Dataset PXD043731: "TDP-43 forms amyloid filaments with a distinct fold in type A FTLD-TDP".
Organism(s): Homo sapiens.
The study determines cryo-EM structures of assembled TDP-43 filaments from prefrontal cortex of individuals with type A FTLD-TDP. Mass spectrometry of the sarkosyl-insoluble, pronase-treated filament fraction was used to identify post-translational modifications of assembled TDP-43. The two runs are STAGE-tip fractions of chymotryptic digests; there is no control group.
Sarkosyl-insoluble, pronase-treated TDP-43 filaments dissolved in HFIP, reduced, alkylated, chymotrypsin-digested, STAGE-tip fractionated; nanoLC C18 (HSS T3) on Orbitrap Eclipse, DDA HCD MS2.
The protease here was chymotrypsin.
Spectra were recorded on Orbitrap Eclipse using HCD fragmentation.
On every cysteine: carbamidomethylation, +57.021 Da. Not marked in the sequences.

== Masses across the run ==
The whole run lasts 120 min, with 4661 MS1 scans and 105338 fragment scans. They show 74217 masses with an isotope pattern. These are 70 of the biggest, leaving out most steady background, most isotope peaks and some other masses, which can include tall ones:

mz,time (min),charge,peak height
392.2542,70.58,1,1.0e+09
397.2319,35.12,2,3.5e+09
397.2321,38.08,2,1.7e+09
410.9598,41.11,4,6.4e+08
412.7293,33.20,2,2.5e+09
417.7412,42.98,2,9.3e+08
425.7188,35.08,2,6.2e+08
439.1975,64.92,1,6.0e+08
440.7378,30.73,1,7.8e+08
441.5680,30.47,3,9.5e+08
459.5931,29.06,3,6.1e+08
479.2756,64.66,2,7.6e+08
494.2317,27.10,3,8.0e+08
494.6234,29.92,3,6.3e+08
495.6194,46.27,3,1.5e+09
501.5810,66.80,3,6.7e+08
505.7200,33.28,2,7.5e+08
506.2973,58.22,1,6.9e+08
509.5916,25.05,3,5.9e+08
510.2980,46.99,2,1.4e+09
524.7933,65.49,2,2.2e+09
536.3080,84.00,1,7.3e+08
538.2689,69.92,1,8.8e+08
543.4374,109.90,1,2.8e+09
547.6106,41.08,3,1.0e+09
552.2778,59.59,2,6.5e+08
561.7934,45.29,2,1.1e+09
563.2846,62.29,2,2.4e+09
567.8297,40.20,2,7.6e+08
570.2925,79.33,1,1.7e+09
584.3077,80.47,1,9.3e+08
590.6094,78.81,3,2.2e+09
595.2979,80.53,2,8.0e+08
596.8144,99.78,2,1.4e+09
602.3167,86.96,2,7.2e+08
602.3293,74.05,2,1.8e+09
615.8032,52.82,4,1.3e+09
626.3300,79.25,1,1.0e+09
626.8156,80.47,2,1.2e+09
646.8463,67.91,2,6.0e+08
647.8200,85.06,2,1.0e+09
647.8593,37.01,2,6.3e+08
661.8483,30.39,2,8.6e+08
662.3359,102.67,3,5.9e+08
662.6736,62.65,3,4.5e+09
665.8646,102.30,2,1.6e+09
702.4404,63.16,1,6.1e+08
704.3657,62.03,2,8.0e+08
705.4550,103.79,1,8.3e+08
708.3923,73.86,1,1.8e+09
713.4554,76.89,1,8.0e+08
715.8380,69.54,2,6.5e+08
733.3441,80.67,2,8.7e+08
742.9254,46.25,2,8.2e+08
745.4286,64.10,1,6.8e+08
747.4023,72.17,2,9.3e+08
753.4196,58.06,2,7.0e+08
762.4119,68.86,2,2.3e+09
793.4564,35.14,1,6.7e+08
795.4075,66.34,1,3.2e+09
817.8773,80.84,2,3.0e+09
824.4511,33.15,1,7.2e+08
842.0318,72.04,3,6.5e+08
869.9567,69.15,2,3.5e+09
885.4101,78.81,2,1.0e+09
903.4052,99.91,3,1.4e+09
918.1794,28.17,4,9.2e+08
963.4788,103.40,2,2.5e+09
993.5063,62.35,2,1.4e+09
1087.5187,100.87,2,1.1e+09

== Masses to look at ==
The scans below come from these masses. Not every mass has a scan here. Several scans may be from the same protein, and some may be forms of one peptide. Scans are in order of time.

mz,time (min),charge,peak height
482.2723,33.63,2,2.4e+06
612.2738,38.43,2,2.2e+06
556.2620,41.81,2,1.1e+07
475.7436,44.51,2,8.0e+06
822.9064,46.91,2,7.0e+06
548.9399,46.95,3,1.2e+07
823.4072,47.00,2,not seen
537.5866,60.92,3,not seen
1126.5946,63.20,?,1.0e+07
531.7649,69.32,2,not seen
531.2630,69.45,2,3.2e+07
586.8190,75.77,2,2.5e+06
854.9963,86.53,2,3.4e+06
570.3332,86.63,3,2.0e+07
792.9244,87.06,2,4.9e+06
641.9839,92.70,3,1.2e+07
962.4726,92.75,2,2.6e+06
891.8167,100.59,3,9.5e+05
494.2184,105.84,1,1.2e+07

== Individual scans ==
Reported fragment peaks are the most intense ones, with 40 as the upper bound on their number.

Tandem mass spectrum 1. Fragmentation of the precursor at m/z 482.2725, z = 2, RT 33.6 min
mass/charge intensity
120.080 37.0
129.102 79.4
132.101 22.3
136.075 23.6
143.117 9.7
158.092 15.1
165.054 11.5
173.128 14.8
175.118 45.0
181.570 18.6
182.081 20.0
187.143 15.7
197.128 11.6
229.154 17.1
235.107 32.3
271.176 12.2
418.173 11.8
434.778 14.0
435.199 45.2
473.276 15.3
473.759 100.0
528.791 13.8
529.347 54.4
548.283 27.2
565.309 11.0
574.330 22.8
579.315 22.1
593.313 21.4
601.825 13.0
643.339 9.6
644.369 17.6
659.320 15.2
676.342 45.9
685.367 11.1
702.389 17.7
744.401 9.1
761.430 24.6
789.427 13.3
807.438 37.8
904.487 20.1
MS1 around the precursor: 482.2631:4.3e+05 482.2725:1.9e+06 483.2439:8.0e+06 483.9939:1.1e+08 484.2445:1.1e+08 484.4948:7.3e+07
Ions assigned:
  175.118 y1 +R
  529.347 y4 +LQI
  644.369 y5 +D
  807.438 y6 +Y
  435.199 b3 +RYD
  548.283 b4 +L
  676.342 b5 +Q
  789.427 b6 +I
  158.092 y1-NH3
  271.176 y2-NH3
  418.173 b3-NH3
  659.320 b5-NH3
  761.430 a6
  473.759 prec-NH3²⁺
  136.075 Imm-Y
Best candidate: RYDLQIR
P(correct): 99%

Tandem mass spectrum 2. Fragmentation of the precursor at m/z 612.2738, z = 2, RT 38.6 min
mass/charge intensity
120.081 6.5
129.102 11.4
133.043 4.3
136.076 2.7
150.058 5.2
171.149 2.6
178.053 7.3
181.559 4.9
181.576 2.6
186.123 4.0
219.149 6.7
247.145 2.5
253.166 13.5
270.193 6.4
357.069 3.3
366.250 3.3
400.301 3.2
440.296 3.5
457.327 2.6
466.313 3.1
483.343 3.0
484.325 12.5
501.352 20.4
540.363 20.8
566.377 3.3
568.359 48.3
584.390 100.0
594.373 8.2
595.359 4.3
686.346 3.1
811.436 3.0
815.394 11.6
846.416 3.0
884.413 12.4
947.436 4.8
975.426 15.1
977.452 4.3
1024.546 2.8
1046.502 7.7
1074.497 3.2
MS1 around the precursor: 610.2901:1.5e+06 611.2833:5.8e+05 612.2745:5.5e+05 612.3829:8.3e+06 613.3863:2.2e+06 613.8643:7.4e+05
Ions assigned:
  150.058 y1 +M
  686.346 b6
  815.394 b7 +E
  975.426 b8 +C
  1074.497 b9 +V
  947.436 a8
  1046.502 a9
  133.043 Imm-C(cam)
Best candidate: ASLREEECVM
P(correct): 85%

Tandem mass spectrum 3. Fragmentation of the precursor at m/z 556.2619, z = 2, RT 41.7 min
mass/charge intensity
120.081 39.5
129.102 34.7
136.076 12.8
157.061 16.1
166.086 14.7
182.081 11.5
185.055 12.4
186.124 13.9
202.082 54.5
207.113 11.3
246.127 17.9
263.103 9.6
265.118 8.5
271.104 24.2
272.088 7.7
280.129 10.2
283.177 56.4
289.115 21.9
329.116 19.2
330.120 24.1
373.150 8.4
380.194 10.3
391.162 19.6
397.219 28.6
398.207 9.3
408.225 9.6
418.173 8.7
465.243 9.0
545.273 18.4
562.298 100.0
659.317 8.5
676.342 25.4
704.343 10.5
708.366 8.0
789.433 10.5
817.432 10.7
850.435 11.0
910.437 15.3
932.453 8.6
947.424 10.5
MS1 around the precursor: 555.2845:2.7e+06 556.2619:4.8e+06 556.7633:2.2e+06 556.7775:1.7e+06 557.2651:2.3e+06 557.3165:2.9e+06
Ions assigned:
  166.086 y1 +F
  280.129 y2 +N
  408.225 y3 +K
  465.243 y4 +G
  562.298 y5 +P
  676.342 y6 +N
  910.437 y8 +SF
  202.082 b2 +SN
  289.115 b3 +S
  263.103 y2-NH3
  545.273 y5-NH3
  659.317 y6-NH3
  185.055 b2-NH3
  271.104 b3-H2O
  272.088 b3-NH3
  418.173 b4-H2O
  186.124 internal-GK
  283.177 internal-PGK
  397.219 internal-NPGK
  120.081 Imm-F
Best candidate: SNSFNPGKNF
P(correct): 99%

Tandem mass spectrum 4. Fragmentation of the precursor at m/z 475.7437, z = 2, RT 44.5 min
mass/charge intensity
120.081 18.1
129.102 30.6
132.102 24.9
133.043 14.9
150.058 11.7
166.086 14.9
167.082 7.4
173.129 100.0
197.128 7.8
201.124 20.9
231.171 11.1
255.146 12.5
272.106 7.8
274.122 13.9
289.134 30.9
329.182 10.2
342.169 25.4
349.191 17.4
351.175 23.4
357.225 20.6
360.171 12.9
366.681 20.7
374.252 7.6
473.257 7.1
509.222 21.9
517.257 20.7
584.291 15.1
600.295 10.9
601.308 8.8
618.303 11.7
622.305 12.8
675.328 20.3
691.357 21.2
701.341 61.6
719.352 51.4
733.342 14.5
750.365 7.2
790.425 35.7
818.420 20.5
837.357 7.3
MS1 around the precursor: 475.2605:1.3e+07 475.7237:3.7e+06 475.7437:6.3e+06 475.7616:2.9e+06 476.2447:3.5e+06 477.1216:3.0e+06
Ions assigned:
  150.058 y1 +M
  349.191 y3 +KA
  509.222 y4 +C
  622.305 y5 +I
  750.365 y6 +Q
  201.124 b2 +SL
  329.182 b3 +Q
  733.342 y6-NH3
  584.291 b5-H2O
  173.129 a2
  360.171 internal-CKA
  473.257 internal-ICKA
  133.043 Imm-C(cam)
Best candidate: SLQICKAM
P(correct): 99%

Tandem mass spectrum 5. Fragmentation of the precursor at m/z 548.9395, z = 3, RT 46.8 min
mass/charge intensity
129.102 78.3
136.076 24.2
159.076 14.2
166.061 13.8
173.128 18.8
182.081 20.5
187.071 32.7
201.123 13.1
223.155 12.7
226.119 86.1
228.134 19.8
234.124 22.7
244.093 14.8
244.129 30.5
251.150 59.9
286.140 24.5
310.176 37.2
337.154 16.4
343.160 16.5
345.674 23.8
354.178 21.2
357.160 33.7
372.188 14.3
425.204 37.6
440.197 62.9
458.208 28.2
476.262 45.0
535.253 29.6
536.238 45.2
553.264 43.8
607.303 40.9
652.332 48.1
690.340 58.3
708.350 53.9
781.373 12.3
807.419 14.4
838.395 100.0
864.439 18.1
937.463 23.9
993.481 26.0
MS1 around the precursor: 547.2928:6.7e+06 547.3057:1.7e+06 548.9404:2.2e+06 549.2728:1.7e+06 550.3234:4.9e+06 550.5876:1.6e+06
Ions assigned:
  182.081 y1 +Y
  310.176 y2 +K
  425.204 y3 +D
  553.264 y4 +Q
  652.332 y5 +V
  781.373 y6 +E
  838.395 y7 +G
  937.463 y8 +V
  251.150 b2 +LH
  476.262 b4 +PQ
  607.303 b5 +M
  708.350 b6 +T
  807.419 b7 +V
  864.439 b8 +G
  993.481 b9 +E
  535.253 y4-H2O
  536.238 y4-NH3
  690.340 b6-H2O
  345.674 b6-H2O²⁺
  223.155 a2
  159.076 internal-GE-CO
  173.128 internal-TV-CO
  187.071 internal-GE
  201.123 internal-TV
  226.119 internal-PQ
  228.134 internal-VQ
  244.093 internal-QD
  244.129 internal-DK
  286.140 internal-VGE
  343.160 internal-VQD
  357.160 internal-PQM
  372.188 internal-QDK
  458.208 internal-PQMT
  136.076 Imm-Y
Best candidate: LHPQMTVGEVQDKY
P(correct): 99%

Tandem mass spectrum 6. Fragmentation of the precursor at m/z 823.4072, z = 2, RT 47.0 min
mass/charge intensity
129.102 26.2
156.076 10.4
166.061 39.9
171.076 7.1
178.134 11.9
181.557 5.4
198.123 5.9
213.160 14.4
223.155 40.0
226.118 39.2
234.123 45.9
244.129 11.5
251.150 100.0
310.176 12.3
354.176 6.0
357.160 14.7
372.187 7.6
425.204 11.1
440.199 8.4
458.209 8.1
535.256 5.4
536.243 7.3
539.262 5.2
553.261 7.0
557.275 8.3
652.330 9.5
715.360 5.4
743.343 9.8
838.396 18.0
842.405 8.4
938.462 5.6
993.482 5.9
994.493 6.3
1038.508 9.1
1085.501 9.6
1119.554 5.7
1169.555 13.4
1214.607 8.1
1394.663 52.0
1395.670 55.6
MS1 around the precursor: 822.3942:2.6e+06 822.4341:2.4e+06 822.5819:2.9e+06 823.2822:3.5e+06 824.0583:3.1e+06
Ions assigned:
  310.176 y2 +KY
  425.204 y3 +D
  553.261 y4 +Q
  652.330 y5 +V
  838.396 y7 +GE
  1038.508 y9 +TV
  1169.555 y10 +M
  1394.663 y12 +PQ
  251.150 b2 +LH
  993.482 b9
  535.256 y4-H2O
  223.155 a2
  198.123 internal-PQ-CO
  226.118 internal-PQ
  244.129 internal-DK
  357.160 internal-PQM
  372.187 internal-QDK
  458.209 internal-PQMT
  557.275 internal-PQMTV
  994.493 b9+i
  1395.670 y12+i
Best candidate: LHPQMTVGEVQDKY picked at isotope +1
P(correct): 99%

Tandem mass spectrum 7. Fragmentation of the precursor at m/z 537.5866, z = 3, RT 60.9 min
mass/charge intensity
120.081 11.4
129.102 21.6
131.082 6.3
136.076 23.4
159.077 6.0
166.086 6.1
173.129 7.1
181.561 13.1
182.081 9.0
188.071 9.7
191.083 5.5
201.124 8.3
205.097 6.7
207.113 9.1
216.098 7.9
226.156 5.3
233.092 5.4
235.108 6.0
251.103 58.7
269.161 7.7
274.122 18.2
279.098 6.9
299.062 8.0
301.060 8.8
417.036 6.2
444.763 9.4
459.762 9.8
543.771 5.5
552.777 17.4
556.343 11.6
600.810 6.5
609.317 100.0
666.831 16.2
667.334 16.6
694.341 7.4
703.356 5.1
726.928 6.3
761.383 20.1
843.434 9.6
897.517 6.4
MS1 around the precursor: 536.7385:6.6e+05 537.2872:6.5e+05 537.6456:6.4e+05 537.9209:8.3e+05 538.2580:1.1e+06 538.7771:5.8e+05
Ions assigned:
  459.762 y7²⁺
  609.317 y10²⁺ +PSD
  666.831 y11²⁺ +D
  279.098 b2 +DY
  600.810 y10-NH3²⁺
  251.103 a2
  120.081 Imm-F
  136.076 Imm-Y
  667.334 y11²⁺+i
Best candidate: DYDPSDRPRFTEL
P(correct): 90%

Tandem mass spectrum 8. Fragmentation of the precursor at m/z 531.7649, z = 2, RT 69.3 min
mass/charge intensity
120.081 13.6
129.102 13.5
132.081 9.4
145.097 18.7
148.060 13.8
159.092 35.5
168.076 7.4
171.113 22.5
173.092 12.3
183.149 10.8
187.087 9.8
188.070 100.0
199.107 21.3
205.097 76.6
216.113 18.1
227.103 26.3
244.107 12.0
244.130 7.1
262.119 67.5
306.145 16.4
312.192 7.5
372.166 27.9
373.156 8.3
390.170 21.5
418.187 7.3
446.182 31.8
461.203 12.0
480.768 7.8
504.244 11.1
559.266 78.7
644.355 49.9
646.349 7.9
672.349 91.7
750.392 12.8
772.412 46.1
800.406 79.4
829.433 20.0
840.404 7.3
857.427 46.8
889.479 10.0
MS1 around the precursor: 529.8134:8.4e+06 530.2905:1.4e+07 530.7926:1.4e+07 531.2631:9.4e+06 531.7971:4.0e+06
Ions assigned:
  205.097 y1 +W
  262.119 y2 +G
  446.182 b3 +RCE
  559.266 b4 +L
  672.349 b5 +I
  800.406 b6 +Q
  857.427 b7 +G
  187.087 y1-H2O
  244.107 y2-H2O
  372.166 y3-H2O
  840.404 b7-NH3
  418.187 a3
  644.355 a5
  772.412 a6
  829.433 a7
  159.092 Imm-W
Best candidate: RCELIQGW picked at isotope +1
P(correct): 99%

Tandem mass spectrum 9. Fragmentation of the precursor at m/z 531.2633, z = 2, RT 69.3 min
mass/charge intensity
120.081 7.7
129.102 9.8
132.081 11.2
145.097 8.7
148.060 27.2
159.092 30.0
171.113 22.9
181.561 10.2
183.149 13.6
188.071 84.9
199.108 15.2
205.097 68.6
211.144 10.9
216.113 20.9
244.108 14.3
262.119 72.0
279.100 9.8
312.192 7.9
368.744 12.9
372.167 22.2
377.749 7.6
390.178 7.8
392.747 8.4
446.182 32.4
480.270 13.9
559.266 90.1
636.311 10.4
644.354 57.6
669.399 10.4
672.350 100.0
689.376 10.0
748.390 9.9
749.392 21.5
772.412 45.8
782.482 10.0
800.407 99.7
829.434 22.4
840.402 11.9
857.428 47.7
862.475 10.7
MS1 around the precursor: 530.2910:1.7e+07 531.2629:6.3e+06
Ions assigned:
  205.097 y1 +W
  262.119 y2 +G
  390.178 y3 +Q
  446.182 b3 +RCE
  559.266 b4 +L
  672.350 b5 +I
  800.407 b6 +Q
  857.428 b7 +G
  244.108 y2-H2O
  372.167 y3-H2O
  840.402 b7-NH3
  644.354 a5
  772.412 a6
  829.434 a7
  159.092 Imm-W
Best candidate: RCELIQGW
P(correct): 99%

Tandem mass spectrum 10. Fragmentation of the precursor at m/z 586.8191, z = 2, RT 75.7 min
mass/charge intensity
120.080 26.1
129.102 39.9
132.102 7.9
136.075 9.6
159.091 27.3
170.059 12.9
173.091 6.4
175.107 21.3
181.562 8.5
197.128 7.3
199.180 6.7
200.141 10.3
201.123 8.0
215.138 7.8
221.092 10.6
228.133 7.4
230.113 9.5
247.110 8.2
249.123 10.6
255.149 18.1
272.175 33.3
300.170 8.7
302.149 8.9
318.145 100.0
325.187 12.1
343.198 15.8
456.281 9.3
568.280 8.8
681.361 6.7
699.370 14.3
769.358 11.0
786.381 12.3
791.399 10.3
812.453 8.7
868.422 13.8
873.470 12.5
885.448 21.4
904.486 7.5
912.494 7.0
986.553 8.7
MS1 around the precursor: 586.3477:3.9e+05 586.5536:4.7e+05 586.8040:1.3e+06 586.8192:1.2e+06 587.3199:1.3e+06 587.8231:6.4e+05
Ions assigned:
  175.107 y2 +GV
  873.470 y8
  986.553 y9 +L
  300.170 b2 +WL
  786.381 b6
  885.448 b7 +V
  769.358 b6-NH3
  868.422 b7-NH3
  272.175 a2
  343.198 internal-KDV
  456.281 internal-KDVI
  159.091 Imm-W
Best candidate: WLENKDVIGV
P(correct): 99%

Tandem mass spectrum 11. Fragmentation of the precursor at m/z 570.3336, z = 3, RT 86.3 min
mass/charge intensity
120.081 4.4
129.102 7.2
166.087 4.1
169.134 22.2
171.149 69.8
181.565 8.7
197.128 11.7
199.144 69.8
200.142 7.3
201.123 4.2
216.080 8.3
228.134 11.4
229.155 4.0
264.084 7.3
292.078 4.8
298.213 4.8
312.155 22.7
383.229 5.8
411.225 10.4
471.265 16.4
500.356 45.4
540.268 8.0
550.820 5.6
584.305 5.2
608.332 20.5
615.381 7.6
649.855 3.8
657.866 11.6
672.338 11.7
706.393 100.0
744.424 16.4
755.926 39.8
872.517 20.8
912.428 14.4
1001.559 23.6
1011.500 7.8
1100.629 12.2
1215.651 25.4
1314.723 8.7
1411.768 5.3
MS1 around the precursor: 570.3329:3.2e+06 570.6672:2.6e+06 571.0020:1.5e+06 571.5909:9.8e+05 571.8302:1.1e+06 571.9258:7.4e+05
Ions assigned:
  500.356 y4
  615.381 y5 +D
  744.424 y6 +E
  872.517 y7 +K
  1001.559 y8 +E
  1100.629 y9 +V
  550.820 y9²⁺
  1215.651 y10 +D
  608.332 y10²⁺
  1314.723 y11 +V
  657.866 y11²⁺
  1411.768 y12 +P
  706.393 y12²⁺
  471.265 y12³⁺
  755.926 y13²⁺ +V
  199.144 b2 +VV
  298.213 b3 +V
  171.149 a2
  169.134 internal-VP-CO
  197.128 internal-VP
  312.155 internal-PVD
  411.225 internal-VPVD
  540.268 internal-PVDVE
Best candidate: VVVPVDVEKEDVRIL
P(correct): 99%

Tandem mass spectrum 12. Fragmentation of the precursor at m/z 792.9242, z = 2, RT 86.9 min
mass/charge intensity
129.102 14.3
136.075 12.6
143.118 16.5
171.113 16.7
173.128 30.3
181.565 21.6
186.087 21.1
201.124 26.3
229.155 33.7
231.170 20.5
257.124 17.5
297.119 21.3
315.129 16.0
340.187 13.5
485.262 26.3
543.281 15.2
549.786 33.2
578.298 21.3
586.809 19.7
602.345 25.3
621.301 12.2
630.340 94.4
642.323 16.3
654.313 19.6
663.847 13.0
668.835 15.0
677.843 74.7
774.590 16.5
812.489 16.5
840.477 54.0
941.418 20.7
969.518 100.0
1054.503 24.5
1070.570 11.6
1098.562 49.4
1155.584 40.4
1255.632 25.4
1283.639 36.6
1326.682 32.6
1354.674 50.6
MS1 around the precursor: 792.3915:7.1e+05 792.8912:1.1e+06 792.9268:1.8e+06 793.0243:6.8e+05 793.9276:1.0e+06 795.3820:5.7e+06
Ions assigned:
  231.170 y2 +VL
  201.124 b2 +SI
  630.340 b5 +RCL
  840.477 b7 +PL
  969.518 b8 +E
  485.262 b8²⁺
  1098.562 b9 +E
  549.786 b9²⁺
  1155.584 b10 +G
  578.298 b10²⁺
  1283.639 b11 +Q
  642.323 b11²⁺
  1354.674 b12 +A
  677.843 b12²⁺
  668.835 b12-H2O²⁺
  173.128 a2
  602.345 a5
  1070.570 a9
  1326.682 a12
  143.118 internal-AV-CO
  171.113 internal-AV
  186.087 internal-GQ
  257.124 internal-GQA
  297.119 internal-EGQ-H2O
  315.129 internal-EGQ
  340.187 internal-PLE
  654.313 internal-PLEEGQ
Best candidate: SIRCLPLEEGQAVL
P(correct): 99%

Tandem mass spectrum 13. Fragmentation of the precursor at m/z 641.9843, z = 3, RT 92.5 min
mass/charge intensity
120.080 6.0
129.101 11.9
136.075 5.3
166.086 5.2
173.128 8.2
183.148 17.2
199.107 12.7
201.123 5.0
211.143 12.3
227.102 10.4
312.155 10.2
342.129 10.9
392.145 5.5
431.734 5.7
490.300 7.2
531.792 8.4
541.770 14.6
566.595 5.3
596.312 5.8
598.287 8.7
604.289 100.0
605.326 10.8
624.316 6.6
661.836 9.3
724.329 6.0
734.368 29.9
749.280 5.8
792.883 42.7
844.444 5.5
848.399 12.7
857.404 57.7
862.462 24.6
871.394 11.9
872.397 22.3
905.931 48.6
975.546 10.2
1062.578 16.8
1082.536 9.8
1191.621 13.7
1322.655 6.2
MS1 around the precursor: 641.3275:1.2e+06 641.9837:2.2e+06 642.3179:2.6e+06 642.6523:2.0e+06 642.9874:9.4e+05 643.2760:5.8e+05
Ions assigned:
  490.300 y4
  605.326 y5 +D
  734.368 y6 +E
  862.462 y7 +K
  431.734 y7²⁺
  975.546 y8 +L
  1062.578 y9 +S
  531.792 y9²⁺
  1191.621 y10 +E
  596.312 y10²⁺
  1322.655 y11 +M
  661.836 y11²⁺
  792.883 y13²⁺ +DF
  857.404 y14²⁺ +E
  905.931 y15²⁺ +P
  604.289 y15³⁺
  211.143 b2 +LP
  844.444 y7-H2O
  848.399 y14-H2O²⁺
  183.148 a2
  173.128 internal-SL-CO
  199.107 internal-PE-CO
  201.123 internal-SL
  227.102 internal-PE
  342.129 internal-PED
  392.145 internal-EDF
  749.280 internal-PEDFME
  120.080 Imm-F
Best candidate: LPEDFMESLKEDRTTL
P(correct): 99%

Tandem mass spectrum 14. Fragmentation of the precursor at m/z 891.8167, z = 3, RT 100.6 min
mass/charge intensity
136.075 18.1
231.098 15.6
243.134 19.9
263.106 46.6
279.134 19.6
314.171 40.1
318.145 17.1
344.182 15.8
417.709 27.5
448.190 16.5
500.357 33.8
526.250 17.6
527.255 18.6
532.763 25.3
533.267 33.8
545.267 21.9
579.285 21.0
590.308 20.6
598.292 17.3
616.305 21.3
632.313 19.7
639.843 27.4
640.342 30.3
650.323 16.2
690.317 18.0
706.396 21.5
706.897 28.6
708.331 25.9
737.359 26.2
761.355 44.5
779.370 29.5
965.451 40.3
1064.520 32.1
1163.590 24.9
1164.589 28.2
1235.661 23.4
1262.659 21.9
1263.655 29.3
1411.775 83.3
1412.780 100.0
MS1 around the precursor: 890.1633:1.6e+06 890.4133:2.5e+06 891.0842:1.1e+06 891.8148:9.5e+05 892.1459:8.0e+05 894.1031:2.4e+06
Compared with scan 11, the neutral mass is about 964.45 Da heavier. The peaks in common include that scan's y4, y12 and y12²⁺. Shifted by that mass: that scan's b2 to 1163.590 (b11 here), b3 to 1262.659 (b12 here).
Ions assigned:
  500.357 y4
  1411.775 y12
  706.396 y12²⁺
  737.359 b7
  417.709 b8²⁺ +P
  965.451 b9 +M
  1064.520 b10 +V
  532.763 b10²⁺
  1163.590 b11 +V
  1262.659 b12 +V
  590.308 b6-H2O
  314.171 internal-VDV
  533.267 b10²⁺+i
  706.897 y12²⁺+i
  1164.589 b11+i
  1263.655 b12+i
  1412.780 y12+i
Best candidate: RPEGPAEPMVVVPVDVEKEDVRIL
P(correct): 90%

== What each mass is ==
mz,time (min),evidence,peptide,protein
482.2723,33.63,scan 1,RYDLQIR,PTK2B
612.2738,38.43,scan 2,ASLREEECVM,PTK2B
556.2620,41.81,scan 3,SNSFNPGKNF,PTK2B
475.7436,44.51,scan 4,SLQICKAM,PTK2B
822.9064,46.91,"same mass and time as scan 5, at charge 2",LHPQMTVGEVQDKY,PTK2B
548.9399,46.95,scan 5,LHPQMTVGEVQDKY,PTK2B
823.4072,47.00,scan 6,LHPQMTVGEVQDKY picked at isotope +1,PTK2B
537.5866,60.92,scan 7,DYDPSDRPRFTEL,PTK2B
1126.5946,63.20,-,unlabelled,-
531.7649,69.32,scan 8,RCELIQGW picked at isotope +1,PTK2B
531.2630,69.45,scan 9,RCELIQGW,PTK2B
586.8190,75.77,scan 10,WLENKDVIGV,PTK2B
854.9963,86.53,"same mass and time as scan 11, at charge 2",VVVPVDVEKEDVRIL,PTK2B
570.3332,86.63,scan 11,VVVPVDVEKEDVRIL,PTK2B
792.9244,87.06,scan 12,SIRCLPLEEGQAVL,PTK2B
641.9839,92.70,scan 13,LPEDFMESLKEDRTTL,PTK2B
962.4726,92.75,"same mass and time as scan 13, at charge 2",LPEDFMESLKEDRTTL,PTK2B
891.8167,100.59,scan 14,RPEGPAEPMVVVPVDVEKEDVRIL,PTK2B
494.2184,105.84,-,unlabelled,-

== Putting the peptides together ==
- Scans 1, 2, 3, 4, 5, 6, 7, 8, 9, 10, 11, 12, 13 and 14: 12 peptides of Protein-tyrosine kinase 2-beta (PTK2B, Q14289). These scans cover residues 18-41, 47-56, 105-118, 128-134, 136-151, 239-248, 266-273, 307-320, 530-537, 628-637 and 663-675 of its 1009 residues.